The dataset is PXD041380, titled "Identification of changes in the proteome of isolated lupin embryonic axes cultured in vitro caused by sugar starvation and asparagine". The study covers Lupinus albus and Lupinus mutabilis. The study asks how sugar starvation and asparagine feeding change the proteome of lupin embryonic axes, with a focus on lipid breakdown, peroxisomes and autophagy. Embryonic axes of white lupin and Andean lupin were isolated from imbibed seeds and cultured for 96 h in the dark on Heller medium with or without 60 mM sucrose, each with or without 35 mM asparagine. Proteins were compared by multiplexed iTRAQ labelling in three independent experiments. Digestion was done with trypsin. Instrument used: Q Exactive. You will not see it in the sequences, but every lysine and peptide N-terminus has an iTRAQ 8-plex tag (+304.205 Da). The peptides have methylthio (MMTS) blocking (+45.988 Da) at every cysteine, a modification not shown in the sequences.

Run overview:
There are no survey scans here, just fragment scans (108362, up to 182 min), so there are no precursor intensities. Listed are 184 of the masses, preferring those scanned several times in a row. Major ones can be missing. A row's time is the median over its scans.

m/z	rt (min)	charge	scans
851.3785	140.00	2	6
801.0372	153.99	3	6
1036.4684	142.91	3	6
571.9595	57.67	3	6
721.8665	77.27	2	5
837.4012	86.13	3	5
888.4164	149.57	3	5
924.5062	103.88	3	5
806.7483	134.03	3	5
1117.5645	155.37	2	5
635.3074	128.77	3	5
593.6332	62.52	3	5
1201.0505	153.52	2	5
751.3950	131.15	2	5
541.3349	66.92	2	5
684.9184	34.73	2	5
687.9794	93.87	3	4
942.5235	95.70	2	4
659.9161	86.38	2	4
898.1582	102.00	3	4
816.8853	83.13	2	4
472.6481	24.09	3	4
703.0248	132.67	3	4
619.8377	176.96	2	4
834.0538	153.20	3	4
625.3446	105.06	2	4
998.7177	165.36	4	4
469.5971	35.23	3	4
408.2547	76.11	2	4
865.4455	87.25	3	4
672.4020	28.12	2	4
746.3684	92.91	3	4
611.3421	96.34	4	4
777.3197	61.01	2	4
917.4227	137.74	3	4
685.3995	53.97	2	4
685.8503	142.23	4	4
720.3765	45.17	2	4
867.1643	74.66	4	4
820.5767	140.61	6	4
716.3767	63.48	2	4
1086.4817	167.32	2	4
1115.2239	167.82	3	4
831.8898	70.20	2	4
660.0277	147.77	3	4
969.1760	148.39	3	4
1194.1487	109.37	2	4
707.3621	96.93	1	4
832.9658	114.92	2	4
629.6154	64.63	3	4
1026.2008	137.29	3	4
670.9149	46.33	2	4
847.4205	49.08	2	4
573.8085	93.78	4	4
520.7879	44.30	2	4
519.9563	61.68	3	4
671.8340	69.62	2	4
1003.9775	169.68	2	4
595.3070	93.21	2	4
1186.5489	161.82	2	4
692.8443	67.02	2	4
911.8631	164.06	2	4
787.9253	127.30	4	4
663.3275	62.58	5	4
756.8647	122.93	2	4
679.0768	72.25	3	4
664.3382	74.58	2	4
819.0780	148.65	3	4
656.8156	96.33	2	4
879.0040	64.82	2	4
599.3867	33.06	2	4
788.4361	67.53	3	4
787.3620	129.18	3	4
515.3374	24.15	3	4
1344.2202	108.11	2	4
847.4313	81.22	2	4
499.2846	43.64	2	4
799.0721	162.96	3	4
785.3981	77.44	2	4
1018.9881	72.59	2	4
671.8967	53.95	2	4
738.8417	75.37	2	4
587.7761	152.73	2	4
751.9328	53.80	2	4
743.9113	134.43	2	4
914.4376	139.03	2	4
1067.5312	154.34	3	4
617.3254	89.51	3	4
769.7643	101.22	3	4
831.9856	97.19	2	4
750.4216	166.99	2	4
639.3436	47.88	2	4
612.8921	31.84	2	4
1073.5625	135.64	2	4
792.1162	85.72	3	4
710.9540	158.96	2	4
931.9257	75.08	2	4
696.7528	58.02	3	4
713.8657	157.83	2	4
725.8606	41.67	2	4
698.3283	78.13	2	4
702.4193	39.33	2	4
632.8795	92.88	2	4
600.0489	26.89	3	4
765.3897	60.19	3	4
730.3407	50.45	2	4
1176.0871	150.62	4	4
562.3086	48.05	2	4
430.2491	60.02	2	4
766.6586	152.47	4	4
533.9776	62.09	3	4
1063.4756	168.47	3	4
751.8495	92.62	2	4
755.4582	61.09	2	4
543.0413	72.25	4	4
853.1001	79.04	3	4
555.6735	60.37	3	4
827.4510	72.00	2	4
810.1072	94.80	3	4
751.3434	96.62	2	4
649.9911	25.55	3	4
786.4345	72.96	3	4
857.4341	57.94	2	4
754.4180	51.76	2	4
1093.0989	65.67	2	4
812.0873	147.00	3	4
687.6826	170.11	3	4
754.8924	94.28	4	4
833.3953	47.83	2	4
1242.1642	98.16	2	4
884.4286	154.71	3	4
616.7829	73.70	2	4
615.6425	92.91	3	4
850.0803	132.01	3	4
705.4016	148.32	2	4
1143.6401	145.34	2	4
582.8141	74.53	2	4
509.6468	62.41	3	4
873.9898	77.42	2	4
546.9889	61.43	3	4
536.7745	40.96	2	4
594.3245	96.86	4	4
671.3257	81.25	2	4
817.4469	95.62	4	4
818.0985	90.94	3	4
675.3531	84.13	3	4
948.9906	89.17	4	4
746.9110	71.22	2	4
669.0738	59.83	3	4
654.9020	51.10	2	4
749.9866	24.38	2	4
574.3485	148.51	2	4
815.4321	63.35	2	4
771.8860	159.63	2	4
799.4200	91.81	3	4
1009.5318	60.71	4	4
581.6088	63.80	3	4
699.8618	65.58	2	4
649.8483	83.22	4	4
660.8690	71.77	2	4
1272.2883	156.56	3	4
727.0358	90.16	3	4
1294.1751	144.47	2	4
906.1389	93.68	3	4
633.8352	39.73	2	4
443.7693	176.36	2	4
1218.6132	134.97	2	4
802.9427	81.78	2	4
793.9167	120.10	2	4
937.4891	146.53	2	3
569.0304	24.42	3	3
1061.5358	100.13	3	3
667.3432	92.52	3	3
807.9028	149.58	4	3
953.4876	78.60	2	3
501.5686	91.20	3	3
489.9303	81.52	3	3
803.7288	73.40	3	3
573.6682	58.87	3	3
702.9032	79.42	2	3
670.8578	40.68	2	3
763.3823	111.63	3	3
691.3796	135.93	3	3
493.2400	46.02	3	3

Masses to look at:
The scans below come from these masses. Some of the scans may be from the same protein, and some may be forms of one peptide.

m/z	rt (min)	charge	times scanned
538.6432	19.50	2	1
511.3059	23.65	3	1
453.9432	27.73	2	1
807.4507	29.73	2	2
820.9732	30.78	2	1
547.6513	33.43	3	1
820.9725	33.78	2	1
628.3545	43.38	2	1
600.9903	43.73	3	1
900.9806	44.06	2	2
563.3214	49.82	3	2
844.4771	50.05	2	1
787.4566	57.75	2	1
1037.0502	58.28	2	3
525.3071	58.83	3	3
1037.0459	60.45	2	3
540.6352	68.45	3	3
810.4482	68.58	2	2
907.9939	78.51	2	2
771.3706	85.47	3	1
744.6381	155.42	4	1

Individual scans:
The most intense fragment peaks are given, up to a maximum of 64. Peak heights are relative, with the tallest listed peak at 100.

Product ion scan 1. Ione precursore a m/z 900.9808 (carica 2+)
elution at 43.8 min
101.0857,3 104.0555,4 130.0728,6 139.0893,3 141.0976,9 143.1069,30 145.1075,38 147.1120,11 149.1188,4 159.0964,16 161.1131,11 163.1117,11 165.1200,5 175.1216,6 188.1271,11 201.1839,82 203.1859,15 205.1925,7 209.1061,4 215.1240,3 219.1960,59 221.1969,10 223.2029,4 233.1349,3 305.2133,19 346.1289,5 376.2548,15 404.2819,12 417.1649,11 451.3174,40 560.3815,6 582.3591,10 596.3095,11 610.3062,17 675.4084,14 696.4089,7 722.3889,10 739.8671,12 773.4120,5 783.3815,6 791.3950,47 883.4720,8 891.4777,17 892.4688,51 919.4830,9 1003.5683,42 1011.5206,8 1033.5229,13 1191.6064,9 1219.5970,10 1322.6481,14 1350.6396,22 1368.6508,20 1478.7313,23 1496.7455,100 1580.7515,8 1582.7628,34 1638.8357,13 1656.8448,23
Identified fragments: 451.3174 -> y1, 582.3591 -> y2, 1011.5206 -> y5, 404.2819 -> b1, 560.3815 -> b2, 675.4084 -> b3, 919.4830 -> b5, 1033.5229 -> b6, 1219.5970 -> b7, 610.3062 -> b7^2+, 1350.6396 -> b8, 773.4120 -> b4-17, 891.4777 -> a5, 1191.6064 -> a7, 1322.6481 -> a8, 892.4688 -> p-17^2+, 305.2133 -> whole tag
Rank 1: VRDDENWMK
How sure: almost certain, 99%
Competing matches: none

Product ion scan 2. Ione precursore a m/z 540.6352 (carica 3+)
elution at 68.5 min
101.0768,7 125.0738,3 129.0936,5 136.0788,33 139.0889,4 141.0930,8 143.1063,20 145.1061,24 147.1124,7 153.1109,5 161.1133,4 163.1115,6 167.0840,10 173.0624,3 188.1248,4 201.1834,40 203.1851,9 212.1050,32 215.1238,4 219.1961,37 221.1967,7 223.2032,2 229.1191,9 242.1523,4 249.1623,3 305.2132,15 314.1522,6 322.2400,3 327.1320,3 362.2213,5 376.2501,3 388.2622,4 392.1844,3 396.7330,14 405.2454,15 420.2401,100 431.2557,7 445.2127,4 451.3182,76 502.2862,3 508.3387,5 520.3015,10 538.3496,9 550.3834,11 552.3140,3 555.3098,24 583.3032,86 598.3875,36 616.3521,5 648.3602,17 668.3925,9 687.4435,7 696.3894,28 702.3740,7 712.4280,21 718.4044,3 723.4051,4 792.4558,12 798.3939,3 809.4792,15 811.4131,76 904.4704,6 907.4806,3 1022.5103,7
Identified fragments: 451.3182 -> y1, 598.3875 -> y2, 712.4280 -> y3, 809.4792 -> y4, 405.2454 -> y4^2+, 420.2401 -> b1, 583.3032 -> b2, 696.3894 -> b3, 811.4131 -> b4, 1022.5103 -> b6, 792.4558 -> y4-17, 396.7330 -> y4-17^2+, 907.4806 -> y5-17, 555.3098 -> a2, 668.3925 -> a3, 212.1050 -> internal-PN, 229.1191 -> internal-ID, 327.1320 -> internal-DPN, 392.1844 -> internal-YID, 305.2132 -> whole tag
Rank 1: DYIDPNFK
How sure: almost certain, 99%
Competing matches: none

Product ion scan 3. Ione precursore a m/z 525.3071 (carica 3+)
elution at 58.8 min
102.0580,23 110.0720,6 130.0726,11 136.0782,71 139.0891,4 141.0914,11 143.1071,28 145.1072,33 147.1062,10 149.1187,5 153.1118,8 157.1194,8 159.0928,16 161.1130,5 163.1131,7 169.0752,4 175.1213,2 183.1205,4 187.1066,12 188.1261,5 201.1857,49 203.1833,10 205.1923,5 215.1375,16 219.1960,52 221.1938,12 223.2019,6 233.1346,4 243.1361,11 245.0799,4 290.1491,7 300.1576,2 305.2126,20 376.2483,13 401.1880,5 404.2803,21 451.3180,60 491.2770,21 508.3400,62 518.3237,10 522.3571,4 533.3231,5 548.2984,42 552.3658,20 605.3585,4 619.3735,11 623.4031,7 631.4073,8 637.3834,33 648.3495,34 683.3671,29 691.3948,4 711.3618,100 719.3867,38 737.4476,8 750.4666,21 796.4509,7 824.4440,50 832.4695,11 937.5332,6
Identified fragments: 451.3180 -> y1, 508.3400 -> y2, 637.3834 -> y3, 750.4666 -> y4, 376.2483 -> b1, 491.2770 -> b2, 548.2984 -> b3, 711.3618 -> b4, 824.4440 -> b5, 937.5332 -> b6, 619.3735 -> y3-18, 683.3671 -> a4, 796.4509 -> a5, 215.1375 -> internal-LE-28, 243.1361 -> internal-LE, 300.1576 -> internal-LEG, 136.0782 -> imm(Y), 305.2126 -> whole tag
Rank 1: ADGYILEGK
How sure: almost certain, 99%
Competing matches: none

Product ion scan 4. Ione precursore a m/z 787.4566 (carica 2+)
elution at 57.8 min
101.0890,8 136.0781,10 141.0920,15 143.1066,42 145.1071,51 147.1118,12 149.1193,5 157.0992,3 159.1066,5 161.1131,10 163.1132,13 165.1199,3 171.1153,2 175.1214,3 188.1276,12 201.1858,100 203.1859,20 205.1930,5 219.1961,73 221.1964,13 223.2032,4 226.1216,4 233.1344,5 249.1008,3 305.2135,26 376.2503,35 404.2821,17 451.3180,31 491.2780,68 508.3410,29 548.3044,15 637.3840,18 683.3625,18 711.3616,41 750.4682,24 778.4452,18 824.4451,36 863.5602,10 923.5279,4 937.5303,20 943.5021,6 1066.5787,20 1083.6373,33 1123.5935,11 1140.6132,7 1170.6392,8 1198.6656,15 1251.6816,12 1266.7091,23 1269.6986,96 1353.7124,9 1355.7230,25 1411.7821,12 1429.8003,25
The same neutral mass as scan 3, at another charge. The peaks in common include that scan's b3, b4, b5, b6, y1, y2, y3 and y4.
Identified fragments: 451.3180 -> y1, 508.3410 -> y2, 637.3840 -> y3, 750.4682 -> y4, 863.5602 -> y5, 1083.6373 -> y7, 1198.6656 -> y8, 376.2503 -> b1, 491.2780 -> b2, 548.3044 -> b3, 711.3616 -> b4, 824.4451 -> b5, 937.5303 -> b6, 1066.5787 -> b7, 1123.5935 -> b8, 778.4452 -> p-18^2+, 136.0781 -> imm(Y), 305.2135 -> whole tag
Rank 1: ADGYILEGK
How sure: almost certain, 99%
Competing matches: none

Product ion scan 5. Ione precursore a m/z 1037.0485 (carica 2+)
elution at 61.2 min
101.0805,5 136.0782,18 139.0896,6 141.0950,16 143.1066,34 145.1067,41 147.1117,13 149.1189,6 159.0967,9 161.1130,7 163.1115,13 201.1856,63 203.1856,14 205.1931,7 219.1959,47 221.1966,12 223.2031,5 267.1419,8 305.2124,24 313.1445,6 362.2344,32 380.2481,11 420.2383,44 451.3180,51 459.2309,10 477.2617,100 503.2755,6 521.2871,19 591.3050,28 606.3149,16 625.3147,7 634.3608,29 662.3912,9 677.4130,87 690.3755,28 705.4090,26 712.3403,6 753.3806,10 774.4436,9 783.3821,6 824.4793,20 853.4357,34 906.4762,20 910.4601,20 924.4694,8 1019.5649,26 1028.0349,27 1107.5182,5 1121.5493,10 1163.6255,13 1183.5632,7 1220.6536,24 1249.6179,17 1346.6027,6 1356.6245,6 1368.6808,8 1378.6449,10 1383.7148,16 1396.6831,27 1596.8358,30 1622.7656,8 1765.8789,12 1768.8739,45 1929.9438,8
Identified fragments: 451.3180 -> y1, 677.4130 -> y3, 824.4793 -> y4, 1163.6255 -> y7, 1220.6536 -> y8, 1383.7148 -> y9, 1596.8358 -> y11, 362.2344 -> b1, 477.2617 -> b2, 591.3050 -> b3, 690.3755 -> b4, 853.4357 -> b5, 910.4601 -> b6, 1121.5493 -> b8, 1249.6179 -> b9, 1396.6831 -> b10, 1622.7656 -> b12, 1378.6449 -> b10-18, 1368.6808 -> a10, 1028.0349 -> p-18^2+, 136.0782 -> imm(Y), 305.2124 -> whole tag
Rank 1: GN[Deamidated]NVYGPNQFPEK
How sure: almost certain, 99%
Competing matches: none

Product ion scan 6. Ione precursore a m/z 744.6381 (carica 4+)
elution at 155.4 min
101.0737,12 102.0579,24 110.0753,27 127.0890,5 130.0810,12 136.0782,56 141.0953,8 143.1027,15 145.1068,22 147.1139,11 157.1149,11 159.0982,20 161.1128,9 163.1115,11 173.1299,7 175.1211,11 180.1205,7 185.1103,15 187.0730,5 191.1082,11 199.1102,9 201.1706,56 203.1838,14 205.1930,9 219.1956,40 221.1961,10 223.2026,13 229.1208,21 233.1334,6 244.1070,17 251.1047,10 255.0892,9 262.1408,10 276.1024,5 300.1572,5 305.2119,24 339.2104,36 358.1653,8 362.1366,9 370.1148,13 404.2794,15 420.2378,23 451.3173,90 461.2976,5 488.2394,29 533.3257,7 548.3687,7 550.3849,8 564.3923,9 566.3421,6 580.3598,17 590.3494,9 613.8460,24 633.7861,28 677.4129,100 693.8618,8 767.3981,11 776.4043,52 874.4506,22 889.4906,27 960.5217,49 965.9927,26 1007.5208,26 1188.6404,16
Identified fragments: 451.3173 -> y1, 580.3598 -> y2, 677.4129 -> y3, 339.2104 -> y3^2+, 420.2378 -> b1, 533.3257 -> b2, 590.3494 -> b3, 776.4043 -> b5, 889.4906 -> b6, 960.5217 -> b7, 1188.6404 -> b9, 300.1572 -> internal-ADL, 136.0782 -> imm(Y), 305.2119 -> whole tag
Rank 1: N[Deamidated]LGADLAIDYTVENFEDLPEK
How sure: almost certain, 99%
Competing matches: none

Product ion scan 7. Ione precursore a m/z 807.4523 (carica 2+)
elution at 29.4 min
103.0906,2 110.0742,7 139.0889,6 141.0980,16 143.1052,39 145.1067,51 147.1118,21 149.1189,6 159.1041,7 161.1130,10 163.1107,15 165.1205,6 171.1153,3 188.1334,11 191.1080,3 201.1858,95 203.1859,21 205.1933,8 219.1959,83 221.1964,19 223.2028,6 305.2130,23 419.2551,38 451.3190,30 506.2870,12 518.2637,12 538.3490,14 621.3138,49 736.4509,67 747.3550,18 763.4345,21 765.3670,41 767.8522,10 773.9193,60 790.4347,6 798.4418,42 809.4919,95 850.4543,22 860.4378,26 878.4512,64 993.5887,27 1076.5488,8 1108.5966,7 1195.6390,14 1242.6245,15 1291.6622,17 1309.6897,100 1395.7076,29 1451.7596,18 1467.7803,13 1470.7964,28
Identified fragments: 451.3190 -> y1, 538.3490 -> y2, 736.4509 -> y4, 993.5887 -> y7, 1195.6390 -> y9, 419.2551 -> b1, 506.2870 -> b2, 621.3138 -> b3, 765.3670 -> b5, 878.4512 -> b6, 1076.5488 -> b8, 747.3550 -> b5-18, 860.4378 -> b6-18, 850.4543 -> a6, 798.4418 -> p-18^2+, 305.2130 -> whole tag
Rank 1: NSN[Deamidated]GSLPTSK
How sure: almost certain, 99%
Competing matches: none

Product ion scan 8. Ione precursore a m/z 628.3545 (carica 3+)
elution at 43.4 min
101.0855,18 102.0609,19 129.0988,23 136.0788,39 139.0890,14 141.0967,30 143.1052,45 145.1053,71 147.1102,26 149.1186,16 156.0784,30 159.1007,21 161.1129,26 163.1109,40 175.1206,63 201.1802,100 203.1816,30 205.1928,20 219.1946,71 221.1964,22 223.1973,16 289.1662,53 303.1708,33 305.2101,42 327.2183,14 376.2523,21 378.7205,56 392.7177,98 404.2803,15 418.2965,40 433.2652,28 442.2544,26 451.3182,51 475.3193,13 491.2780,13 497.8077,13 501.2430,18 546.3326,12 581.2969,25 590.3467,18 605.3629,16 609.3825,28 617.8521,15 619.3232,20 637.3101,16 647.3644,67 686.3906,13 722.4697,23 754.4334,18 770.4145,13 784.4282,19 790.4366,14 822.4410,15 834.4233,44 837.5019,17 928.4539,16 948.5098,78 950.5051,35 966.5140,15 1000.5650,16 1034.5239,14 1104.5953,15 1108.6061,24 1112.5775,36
Identified fragments: 451.3182 -> y1, 722.4697 -> y4, 837.5019 -> y5, 1000.5650 -> y6, 491.2780 -> b2, 590.3467 -> b3, 647.3644 -> b4, 784.4282 -> b5, 392.7177 -> b5^2+, 442.2544 -> b6^2+, 581.2969 -> b8^2+
Rank 1: GEVGHVYN[Deamidated]IGTK
How sure: almost certain, 99%
Competing matches: none

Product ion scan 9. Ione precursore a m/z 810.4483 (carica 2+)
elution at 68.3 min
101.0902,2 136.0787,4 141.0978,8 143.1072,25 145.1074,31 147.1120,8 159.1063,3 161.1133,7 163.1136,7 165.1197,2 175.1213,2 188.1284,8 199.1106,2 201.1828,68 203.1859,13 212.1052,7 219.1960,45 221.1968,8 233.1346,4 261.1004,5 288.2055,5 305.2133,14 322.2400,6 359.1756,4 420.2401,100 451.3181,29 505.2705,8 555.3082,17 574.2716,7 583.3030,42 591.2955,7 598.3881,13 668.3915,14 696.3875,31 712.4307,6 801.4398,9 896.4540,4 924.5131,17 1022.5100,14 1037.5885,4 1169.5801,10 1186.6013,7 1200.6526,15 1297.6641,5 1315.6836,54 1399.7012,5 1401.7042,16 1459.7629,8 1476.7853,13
The same neutral mass as scan 2, in a different charge state and at about the same time. The peaks in common include scan 2's b1, b2, b3, b6, y1, y2 and y3.
Identified fragments: 451.3181 -> y1, 598.3881 -> y2, 712.4307 -> y3, 924.5131 -> y5, 1037.5885 -> y6, 1200.6526 -> y7, 420.2401 -> b1, 583.3030 -> b2, 696.3875 -> b3, 1022.5100 -> b6, 1169.5801 -> b7, 555.3082 -> a2, 668.3915 -> a3, 801.4398 -> p-18^2+, 212.1052 -> internal-PN, 305.2133 -> whole tag
Rank 1: DYIDPNFK
How sure: almost certain, 99%
Competing matches: none

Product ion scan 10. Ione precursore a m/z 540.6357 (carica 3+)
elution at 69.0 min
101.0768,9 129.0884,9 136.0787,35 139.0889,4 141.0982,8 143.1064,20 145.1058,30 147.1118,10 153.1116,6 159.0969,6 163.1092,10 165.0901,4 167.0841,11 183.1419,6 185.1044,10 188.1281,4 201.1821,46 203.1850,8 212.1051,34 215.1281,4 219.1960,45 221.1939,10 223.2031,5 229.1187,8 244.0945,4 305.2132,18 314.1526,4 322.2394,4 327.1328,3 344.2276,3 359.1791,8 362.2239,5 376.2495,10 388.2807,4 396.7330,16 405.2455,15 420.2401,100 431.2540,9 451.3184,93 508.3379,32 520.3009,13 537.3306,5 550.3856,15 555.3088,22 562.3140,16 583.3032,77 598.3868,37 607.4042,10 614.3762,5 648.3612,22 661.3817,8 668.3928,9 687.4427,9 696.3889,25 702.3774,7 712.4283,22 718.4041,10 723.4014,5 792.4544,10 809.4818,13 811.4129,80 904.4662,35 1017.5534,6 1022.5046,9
Same precursor as scan 2. Shared peaks include that scan's b3, b4, b6, y1, y2, y3, y4 and y4^2+.
Identified fragments: 451.3184 -> y1, 598.3868 -> y2, 712.4283 -> y3, 809.4818 -> y4, 405.2455 -> y4^2+, 420.2401 -> b1, 583.3032 -> b2, 696.3889 -> b3, 811.4129 -> b4, 1022.5046 -> b6, 792.4544 -> y4-17, 396.7330 -> y4-17^2+, 555.3088 -> a2, 668.3928 -> a3, 212.1051 -> internal-PN, 229.1187 -> internal-ID, 327.1328 -> internal-DPN, 305.2132 -> whole tag
Rank 1: DYIDPNFK
How sure: almost certain, 99%
Competing matches: none

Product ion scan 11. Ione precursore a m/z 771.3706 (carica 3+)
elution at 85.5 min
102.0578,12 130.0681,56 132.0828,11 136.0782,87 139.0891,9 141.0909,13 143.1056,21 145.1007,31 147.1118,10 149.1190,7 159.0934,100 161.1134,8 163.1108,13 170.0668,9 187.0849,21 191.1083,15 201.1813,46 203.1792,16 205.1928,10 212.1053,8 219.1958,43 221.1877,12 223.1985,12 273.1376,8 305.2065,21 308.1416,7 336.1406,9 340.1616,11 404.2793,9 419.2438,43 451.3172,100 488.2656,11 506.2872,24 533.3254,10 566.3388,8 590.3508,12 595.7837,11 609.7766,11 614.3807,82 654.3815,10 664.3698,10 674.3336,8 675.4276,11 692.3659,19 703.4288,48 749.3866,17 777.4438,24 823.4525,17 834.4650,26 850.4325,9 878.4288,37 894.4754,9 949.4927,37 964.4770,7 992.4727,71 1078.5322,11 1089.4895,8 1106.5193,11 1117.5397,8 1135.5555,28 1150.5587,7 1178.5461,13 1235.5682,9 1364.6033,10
Identified fragments: 451.3172 -> y1, 614.3807 -> y2, 777.4438 -> y3, 834.4650 -> y4, 506.2872 -> b2, 692.3659 -> b3, 749.3866 -> b4, 878.4288 -> b5, 992.4727 -> b6, 1178.5461 -> b7, 1235.5682 -> b8, 1364.6033 -> b9, 1117.5397 -> y7-17, 664.3698 -> a3, 850.4325 -> a5, 964.4770 -> a6, 1150.5587 -> a7, 159.0934 -> imm(W)
Rank 1: NSWGENWGENGYYK
How sure: highly likely, 90%
Competing matches: none

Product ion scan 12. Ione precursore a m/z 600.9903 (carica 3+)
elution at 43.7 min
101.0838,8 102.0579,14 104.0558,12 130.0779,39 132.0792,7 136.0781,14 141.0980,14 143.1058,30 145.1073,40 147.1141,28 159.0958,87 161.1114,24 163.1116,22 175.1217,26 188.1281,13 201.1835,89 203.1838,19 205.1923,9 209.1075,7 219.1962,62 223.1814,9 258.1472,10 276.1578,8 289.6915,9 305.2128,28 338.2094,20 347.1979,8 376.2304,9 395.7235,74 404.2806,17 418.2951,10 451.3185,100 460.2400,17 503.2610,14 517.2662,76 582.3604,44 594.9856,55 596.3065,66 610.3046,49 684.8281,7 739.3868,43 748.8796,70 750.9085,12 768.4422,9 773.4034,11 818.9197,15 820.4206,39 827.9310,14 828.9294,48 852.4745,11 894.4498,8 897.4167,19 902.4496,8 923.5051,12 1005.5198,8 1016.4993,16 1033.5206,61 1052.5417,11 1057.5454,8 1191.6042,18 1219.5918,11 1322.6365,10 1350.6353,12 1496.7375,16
Same neutral mass as scan 1, in a different charge state and at about the same time. Shared peaks include scan 1's b1, b6, b7, b7^2+, b8, y1 and y2.
Identified fragments: 451.3185 -> y1, 582.3604 -> y2, 768.4422 -> y3, 404.2806 -> b1, 338.2094 -> b3^2+, 395.7235 -> b4^2+, 460.2400 -> b5^2+, 1033.5206 -> b6, 517.2662 -> b6^2+, 1219.5918 -> b7, 610.3046 -> b7^2+, 1350.6353 -> b8, 773.4034 -> b4-17, 902.4496 -> b5-17, 1016.4993 -> b6-17, 1191.6042 -> a7, 594.9856 -> p-18^3+, 104.0558 -> imm(M), 305.2128 -> whole tag
Rank 1: VRDDENWMK
How sure: almost certain, 99%
Competing matches: none

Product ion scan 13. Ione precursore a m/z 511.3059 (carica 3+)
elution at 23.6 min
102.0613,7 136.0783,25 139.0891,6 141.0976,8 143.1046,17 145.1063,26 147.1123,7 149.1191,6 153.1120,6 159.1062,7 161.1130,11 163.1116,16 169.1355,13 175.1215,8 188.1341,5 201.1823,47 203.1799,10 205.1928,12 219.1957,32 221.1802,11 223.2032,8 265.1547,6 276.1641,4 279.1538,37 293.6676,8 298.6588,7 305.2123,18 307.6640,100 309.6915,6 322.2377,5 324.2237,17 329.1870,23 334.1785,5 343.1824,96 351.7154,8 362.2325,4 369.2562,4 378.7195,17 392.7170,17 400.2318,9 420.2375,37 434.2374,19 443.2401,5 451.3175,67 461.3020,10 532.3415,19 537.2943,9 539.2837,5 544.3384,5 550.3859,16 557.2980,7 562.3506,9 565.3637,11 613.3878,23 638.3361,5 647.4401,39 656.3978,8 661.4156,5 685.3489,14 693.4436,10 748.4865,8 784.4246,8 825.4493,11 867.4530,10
Identified fragments: 451.3175 -> y1, 550.3859 -> y2, 647.4401 -> y3, 324.2237 -> y3^2+, 748.4865 -> y4, 420.2375 -> b1, 557.2980 -> b2, 279.1538 -> b2^2+, 307.6640 -> b3^2+, 343.1824 -> b4^2+, 784.4246 -> b5, 392.7170 -> b5^2+, 443.2401 -> b6^2+, 539.2837 -> b2-18, 298.6588 -> b3-18^2+, 334.1785 -> b4-18^2+, 434.2374 -> b6-18^2+, 305.2123 -> whole tag
Rank 1: DHGAVTPVK
How sure: almost certain, 99%
Competing matches: none

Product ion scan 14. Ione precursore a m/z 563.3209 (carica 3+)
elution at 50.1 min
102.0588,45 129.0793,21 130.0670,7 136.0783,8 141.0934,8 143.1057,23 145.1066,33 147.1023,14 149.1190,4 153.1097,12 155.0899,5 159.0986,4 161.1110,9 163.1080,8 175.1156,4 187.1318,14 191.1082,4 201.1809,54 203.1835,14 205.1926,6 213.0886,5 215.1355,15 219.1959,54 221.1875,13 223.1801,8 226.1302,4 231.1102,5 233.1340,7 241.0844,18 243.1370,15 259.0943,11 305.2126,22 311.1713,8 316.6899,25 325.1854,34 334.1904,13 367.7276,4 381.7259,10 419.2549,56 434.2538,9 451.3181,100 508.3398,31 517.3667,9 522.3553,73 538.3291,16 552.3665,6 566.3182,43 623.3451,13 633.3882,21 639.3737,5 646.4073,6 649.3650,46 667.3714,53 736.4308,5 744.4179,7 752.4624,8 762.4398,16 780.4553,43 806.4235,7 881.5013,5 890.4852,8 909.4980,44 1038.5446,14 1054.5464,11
Identified fragments: 451.3181 -> y1, 522.3553 -> y2, 419.2549 -> b1, 566.3182 -> b2, 667.3714 -> b3, 780.4553 -> b4, 909.4980 -> b5, 1038.5446 -> b6, 633.3882 -> y3-17, 890.4852 -> y5-18, 649.3650 -> b3-18, 762.4398 -> b4-18, 538.3291 -> a2, 639.3737 -> a3, 752.4624 -> a4, 881.5013 -> a5, 259.0943 -> internal-EE, 305.2126 -> whole tag
Rank 1: NFTLEEQAK
How sure: almost certain, 99%
Competing matches: none

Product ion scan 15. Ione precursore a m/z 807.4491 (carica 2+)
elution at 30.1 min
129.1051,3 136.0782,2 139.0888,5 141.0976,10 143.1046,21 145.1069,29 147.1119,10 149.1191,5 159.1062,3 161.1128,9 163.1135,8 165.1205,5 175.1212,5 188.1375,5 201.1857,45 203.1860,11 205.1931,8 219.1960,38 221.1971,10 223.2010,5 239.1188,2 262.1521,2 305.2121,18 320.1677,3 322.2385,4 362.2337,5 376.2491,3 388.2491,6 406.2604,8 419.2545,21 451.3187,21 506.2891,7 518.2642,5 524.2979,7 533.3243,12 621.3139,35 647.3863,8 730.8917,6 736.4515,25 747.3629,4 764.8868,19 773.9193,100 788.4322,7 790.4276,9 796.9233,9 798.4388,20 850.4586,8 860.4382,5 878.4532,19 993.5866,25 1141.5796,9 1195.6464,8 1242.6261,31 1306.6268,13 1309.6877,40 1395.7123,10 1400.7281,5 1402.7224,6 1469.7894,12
The same precursor as scan 7. Shared peaks include that scan's b1, b2, b3, b6, y1, y4, y7 and y9.
Identified fragments: 451.3187 -> y1, 736.4515 -> y4, 993.5866 -> y7, 1195.6464 -> y9, 419.2545 -> b1, 506.2891 -> b2, 621.3139 -> b3, 878.4532 -> b6, 747.3629 -> b5-18, 860.4382 -> b6-18, 850.4586 -> a6, 798.4388 -> p-18^2+, 305.2121 -> whole tag
Rank 1: NSN[Deamidated]GSLPTSK
How sure: almost certain, 99%
Competing matches: none

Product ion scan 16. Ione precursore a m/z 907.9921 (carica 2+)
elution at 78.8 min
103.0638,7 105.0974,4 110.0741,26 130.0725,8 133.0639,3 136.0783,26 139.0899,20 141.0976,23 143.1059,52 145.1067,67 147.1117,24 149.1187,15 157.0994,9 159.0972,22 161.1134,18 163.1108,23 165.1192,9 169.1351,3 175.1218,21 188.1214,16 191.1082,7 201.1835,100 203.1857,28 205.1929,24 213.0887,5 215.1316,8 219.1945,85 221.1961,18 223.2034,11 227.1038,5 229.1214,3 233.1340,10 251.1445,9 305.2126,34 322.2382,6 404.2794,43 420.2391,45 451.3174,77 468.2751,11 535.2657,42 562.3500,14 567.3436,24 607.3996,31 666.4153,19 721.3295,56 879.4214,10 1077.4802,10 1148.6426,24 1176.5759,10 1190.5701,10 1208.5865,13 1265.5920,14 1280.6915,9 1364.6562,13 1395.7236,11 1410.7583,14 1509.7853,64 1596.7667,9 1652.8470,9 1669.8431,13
Identified fragments: 451.3174 -> y1, 607.3996 -> y3, 1395.7236 -> y10, 420.2391 -> b1, 535.2657 -> b2, 721.3295 -> b4, 1208.5865 -> b8, 1265.5920 -> b9, 1364.6562 -> b10, 1077.4802 -> b7-18, 1190.5701 -> b8-18, 305.2126 -> whole tag
Rank 1: DDADWSTLGVK
How sure: almost certain, 99%
Competing matches: none

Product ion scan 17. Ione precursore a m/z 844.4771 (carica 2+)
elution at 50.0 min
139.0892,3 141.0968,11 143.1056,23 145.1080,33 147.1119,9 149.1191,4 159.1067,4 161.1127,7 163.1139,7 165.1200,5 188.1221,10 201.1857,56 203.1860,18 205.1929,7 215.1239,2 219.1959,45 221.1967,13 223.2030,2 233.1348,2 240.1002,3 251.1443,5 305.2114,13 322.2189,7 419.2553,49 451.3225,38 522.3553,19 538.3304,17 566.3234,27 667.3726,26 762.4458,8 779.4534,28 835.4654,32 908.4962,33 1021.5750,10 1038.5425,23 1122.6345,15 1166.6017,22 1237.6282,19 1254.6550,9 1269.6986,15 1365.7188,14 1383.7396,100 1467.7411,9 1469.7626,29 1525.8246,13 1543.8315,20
Same neutral mass as scan 14, at another charge and at about the same time. The peaks in common include scan 14's b1, b2, b3, b6, y1 and y2.
Identified fragments: 451.3225 -> y1, 522.3553 -> y2, 779.4534 -> y4, 908.4962 -> y5, 1021.5750 -> y6, 1122.6345 -> y7, 1269.6986 -> y8, 419.2553 -> b1, 566.3234 -> b2, 667.3726 -> b3, 1038.5425 -> b6, 1166.6017 -> b7, 1237.6282 -> b8, 762.4458 -> b4-18, 538.3304 -> a2, 835.4654 -> p-18^2+, 305.2114 -> whole tag
Rank 1: NFTLEEQAK
How sure: almost certain, 99%
Competing matches: none

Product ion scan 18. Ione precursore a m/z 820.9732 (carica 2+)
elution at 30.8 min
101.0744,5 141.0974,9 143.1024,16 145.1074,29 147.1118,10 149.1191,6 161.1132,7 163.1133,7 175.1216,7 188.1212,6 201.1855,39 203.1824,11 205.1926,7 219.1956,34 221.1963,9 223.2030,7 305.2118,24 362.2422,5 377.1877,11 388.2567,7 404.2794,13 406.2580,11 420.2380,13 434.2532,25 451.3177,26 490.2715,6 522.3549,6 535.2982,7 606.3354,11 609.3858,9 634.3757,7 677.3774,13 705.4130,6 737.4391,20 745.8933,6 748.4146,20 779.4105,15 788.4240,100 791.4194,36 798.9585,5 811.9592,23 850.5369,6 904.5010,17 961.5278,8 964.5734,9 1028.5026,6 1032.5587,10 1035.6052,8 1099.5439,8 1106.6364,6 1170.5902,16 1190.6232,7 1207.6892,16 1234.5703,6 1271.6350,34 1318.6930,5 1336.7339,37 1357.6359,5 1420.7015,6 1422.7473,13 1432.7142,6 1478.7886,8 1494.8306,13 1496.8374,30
Identified fragments: 451.3177 -> y1, 522.3549 -> y2, 609.3858 -> y3, 737.4391 -> y5, 850.5369 -> y6, 964.5734 -> y7, 1035.6052 -> y8, 1106.6364 -> y9, 1207.6892 -> y10, 434.2532 -> b1, 535.2982 -> b2, 606.3354 -> b3, 677.3774 -> b4, 791.4194 -> b5, 904.5010 -> b6, 961.5278 -> b7, 1032.5587 -> b8, 1190.6232 -> b10, 406.2580 -> a1, 811.9592 -> p-18^2+, 305.2118 -> whole tag
Rank 1: ETAANIGASAK
How sure: almost certain, 99%
Competing matches: none

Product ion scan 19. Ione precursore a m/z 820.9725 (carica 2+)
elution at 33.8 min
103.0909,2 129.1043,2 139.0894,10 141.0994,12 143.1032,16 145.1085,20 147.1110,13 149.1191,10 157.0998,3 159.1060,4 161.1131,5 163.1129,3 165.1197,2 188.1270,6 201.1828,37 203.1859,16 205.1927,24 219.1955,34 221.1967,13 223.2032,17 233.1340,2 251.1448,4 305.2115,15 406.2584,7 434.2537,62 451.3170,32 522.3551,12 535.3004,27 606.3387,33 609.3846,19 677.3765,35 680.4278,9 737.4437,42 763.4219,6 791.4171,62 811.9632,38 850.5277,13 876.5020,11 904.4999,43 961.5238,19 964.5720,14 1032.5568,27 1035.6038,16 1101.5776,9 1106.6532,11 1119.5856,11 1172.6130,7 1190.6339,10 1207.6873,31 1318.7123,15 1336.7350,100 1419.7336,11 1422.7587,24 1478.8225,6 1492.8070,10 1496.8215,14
The same precursor as scan 18, but 3 min later. Recurring here: scan 18's y2, y3, y5, y6, y7, y8, y9 and y10.
Identified fragments: 451.3170 -> y1, 522.3551 -> y2, 609.3846 -> y3, 680.4278 -> y4, 737.4437 -> y5, 850.5277 -> y6, 964.5720 -> y7, 1035.6038 -> y8, 1106.6532 -> y9, 1207.6873 -> y10, 434.2537 -> b1, 535.3004 -> b2, 606.3387 -> b3, 677.3765 -> b4, 791.4171 -> b5, 904.4999 -> b6, 961.5238 -> b7, 1032.5568 -> b8, 1119.5856 -> b9, 1190.6339 -> b10, 1101.5776 -> b9-18, 1172.6130 -> b10-18, 406.2584 -> a1, 763.4219 -> a5, 876.5020 -> a6, 811.9632 -> p-18^2+, 305.2115 -> whole tag
Rank 1: ETAANIGASAK
How sure: almost certain, 99%
Competing matches: none

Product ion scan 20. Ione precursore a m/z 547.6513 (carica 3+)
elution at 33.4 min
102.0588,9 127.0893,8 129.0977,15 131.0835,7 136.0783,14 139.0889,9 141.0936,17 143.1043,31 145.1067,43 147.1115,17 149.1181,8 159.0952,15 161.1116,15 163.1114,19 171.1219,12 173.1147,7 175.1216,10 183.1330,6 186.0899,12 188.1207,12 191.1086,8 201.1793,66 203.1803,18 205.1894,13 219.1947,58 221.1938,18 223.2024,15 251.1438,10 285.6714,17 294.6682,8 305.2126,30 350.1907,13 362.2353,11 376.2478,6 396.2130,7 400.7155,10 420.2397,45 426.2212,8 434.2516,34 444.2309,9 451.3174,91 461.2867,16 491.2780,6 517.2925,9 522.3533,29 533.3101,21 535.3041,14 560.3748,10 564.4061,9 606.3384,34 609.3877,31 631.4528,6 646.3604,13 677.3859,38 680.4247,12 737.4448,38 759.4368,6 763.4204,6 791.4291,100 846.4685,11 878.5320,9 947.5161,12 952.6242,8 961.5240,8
Same neutral mass as scan 18, at another charge, but 3 min later. Shared peaks include that scan's b3, b4, b5, b7, y1, y2, y3 and y5.
Identified fragments: 451.3174 -> y1, 522.3533 -> y2, 609.3877 -> y3, 680.4247 -> y4, 737.4448 -> y5, 434.2516 -> b1, 535.3041 -> b2, 606.3384 -> b3, 677.3859 -> b4, 791.4291 -> b5, 961.5240 -> b7, 517.2925 -> b2-18, 763.4204 -> a5, 305.2126 -> whole tag
Rank 1: ETAANIGASAK
How sure: almost certain, 99%
Competing matches: none

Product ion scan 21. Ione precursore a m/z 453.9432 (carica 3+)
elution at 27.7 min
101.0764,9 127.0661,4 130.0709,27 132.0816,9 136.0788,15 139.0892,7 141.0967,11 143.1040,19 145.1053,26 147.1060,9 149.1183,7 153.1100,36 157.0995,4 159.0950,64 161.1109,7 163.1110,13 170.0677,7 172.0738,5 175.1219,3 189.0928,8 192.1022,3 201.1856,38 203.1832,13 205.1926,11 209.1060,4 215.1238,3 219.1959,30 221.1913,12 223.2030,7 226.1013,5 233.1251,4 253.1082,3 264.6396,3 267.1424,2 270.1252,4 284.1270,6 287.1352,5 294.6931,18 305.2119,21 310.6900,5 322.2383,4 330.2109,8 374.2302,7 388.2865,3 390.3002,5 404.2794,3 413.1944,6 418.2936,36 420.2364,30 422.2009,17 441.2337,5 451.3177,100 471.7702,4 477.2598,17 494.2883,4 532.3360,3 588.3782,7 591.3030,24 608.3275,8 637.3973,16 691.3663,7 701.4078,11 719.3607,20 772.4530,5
Identified fragments: 451.3177 -> y1, 588.3782 -> y2, 294.6931 -> y2^2+, 330.2109 -> y3^2+, 471.7702 -> y6^2+, 418.2936 -> b1, 701.4078 -> b4, 772.4530 -> b5, 390.3002 -> a1, 284.1270 -> internal-PAD, 305.2119 -> whole tag
Rank 1: LPADAHK
How sure: less likely, 35%
Competing matches: none

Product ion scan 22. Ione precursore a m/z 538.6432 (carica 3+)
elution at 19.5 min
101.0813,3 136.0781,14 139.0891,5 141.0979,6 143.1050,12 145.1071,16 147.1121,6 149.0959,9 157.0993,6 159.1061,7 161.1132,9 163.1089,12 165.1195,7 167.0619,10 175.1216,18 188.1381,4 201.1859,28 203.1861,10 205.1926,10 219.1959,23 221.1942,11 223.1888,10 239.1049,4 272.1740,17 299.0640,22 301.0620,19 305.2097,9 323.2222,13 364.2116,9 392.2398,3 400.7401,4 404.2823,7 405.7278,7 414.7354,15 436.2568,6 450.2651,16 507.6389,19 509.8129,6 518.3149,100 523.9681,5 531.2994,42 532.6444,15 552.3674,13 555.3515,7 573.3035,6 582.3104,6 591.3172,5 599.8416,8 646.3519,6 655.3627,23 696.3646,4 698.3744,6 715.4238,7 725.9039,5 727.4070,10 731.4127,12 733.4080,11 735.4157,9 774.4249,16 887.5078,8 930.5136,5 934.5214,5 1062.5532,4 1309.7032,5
Identified fragments: 552.3674 -> y2, 715.4238 -> y3, 887.5078 -> y5, 727.4070 -> b3, 364.2116 -> b3^2+, 414.7354 -> b4^2+, 1062.5532 -> b6, 582.3104 -> b7^2+, 405.7278 -> b4-18^2+, 573.3035 -> b7-18^2+, 532.6444 -> p-18^3+, 136.0781 -> imm(Y), 305.2097 -> whole tag
Rank 1: RHETAYTK
How sure: highly likely, 90%
Competing matches: none

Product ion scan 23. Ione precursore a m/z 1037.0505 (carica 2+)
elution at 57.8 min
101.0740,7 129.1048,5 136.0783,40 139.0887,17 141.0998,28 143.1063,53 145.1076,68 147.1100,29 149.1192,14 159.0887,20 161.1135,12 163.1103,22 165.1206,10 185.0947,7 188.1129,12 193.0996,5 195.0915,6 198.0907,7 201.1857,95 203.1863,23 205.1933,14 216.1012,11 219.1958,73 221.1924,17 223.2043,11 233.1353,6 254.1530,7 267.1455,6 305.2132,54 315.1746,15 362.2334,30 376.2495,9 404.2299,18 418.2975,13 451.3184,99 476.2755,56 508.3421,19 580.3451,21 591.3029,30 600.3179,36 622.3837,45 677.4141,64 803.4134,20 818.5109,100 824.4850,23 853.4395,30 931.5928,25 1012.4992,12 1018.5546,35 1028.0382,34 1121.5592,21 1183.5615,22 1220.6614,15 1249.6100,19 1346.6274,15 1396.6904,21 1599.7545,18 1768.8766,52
Same precursor as scan 5, but 3 min earlier. A modification may sit on another residue here, which would move the fragments between the two sites. Recurring here: scan 5's b5, b8, b9, b10, y1, y3, y4 and y8.
Identified fragments: 451.3184 -> y1, 677.4141 -> y3, 824.4850 -> y4, 1220.6614 -> y8, 362.2334 -> b1, 476.2755 -> b2, 591.3029 -> b3, 853.4395 -> b5, 1121.5592 -> b8, 1249.6100 -> b9, 1396.6904 -> b10, 1028.0382 -> p-18^2+, 136.0783 -> imm(Y), 305.2132 -> whole tag
Rank 1: GNN[Deamidated]VYGPNQFPEK
How sure: almost certain, 98%
Competing matches: none

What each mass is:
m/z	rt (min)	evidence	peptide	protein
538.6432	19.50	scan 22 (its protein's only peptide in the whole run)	RHETAYTK	Acyl-[acyl-carrier-protein] desaturase (A0A6A5MDV4) (rests on one peptide)
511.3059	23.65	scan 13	DHGAVTPVK	a variant or close relative of Putative cathepsin L (A0A6A4NFQ1)
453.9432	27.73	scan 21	LPADAHK (only a guess)	Putative cathepsin L (A0A6A4NFQ1), if the peptide is right
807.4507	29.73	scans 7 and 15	NSN[Deamidated]GSLPTSK	Succinate dehydrogenase [ubiquinone] flavoprotein subunit, mitochondrial (A0A6A4P9M7)
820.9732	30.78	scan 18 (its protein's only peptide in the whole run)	ETAANIGASAK	Putative Late embryogenesis abundant protein, LEA-25/LEA-D113 (A0A6A4PE68) (rests on one peptide)
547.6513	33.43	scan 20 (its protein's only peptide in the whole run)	ETAANIGASAK	Putative Late embryogenesis abundant protein, LEA-25/LEA-D113 (A0A6A4PE68) (rests on one peptide)
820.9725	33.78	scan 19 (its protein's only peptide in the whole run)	ETAANIGASAK	Putative Late embryogenesis abundant protein, LEA-25/LEA-D113 (A0A6A4PE68) (rests on one peptide)
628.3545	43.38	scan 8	GEVGHVYN[Deamidated]IGTK	UDP-glucose 4,6-dehydratase (A0A6A4NCV6)
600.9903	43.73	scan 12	VRDDENWMK	Succinate dehydrogenase [ubiquinone] flavoprotein subunit, mitochondrial (A0A6A4P9M7)
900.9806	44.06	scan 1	VRDDENWMK	Succinate dehydrogenase [ubiquinone] flavoprotein subunit, mitochondrial (A0A6A4P9M7)
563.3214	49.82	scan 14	NFTLEEQAK	UDP-glucose 4,6-dehydratase (A0A6A4NCV6)
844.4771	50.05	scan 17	NFTLEEQAK	UDP-glucose 4,6-dehydratase (A0A6A4NCV6)
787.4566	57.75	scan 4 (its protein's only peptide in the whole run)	ADGYILEGK	40S ribosomal protein S8 (A0A6A4PPH4) (rests on one peptide)
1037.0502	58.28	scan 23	GNN[Deamidated]VYGPNQFPEK	UDP-glucose 4,6-dehydratase (A0A6A4NCV6)
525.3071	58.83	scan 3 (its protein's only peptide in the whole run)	ADGYILEGK	40S ribosomal protein S8 (A0A6A4PPH4) (rests on one peptide)
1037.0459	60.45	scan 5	GN[Deamidated]NVYGPNQFPEK	UDP-glucose 4,6-dehydratase (A0A6A4NCV6)
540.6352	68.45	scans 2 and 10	DYIDPNFK	UDP-glucose 4,6-dehydratase (A0A6A4NCV6)
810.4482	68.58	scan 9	DYIDPNFK	UDP-glucose 4,6-dehydratase (A0A6A4NCV6)
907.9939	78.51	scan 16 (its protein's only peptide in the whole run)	DDADWSTLGVK	Ubiquitin carboxyl-terminal hydrolase (A0A6A4QND1) (rests on one peptide)
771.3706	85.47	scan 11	NSWGENWGENGYYK	Putative cathepsin L (A0A6A4NFQ1)
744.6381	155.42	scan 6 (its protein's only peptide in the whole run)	N[Deamidated]LGADLAIDYTVENFEDLPEK	Putative 2-methylene-furan-3-one reductase (A0A6A5NML3) (rests on one peptide)

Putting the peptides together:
- Scans 1, 7, 12 and 15: 2 peptides of Succinate dehydrogenase [ubiquinone] flavoprotein subunit, mitochondrial (Lalb_Chr16g0377871, A0A6A4P9M7, Lupinus albus). These scans cover residues 484-493 and 582-590 of its 627 residues.
- Scans 2, 5, 8, 9, 10, 14, 17 and 23: 4 peptides of UDP-glucose 4,6-dehydratase (Lalb_Chr25g0285631, A0A6A4NCV6, Lupinus albus). These scans cover residues 186-198, 242-253, 609-616 and 619-627 of its 669 residues.
- Scans 11 and 13: 2 peptides of Putative cathepsin L (Lalb_Chr24g0398811, A0A6A4NFQ1, Lupinus albus) or of its close relatives. Scan 21 may belong here too.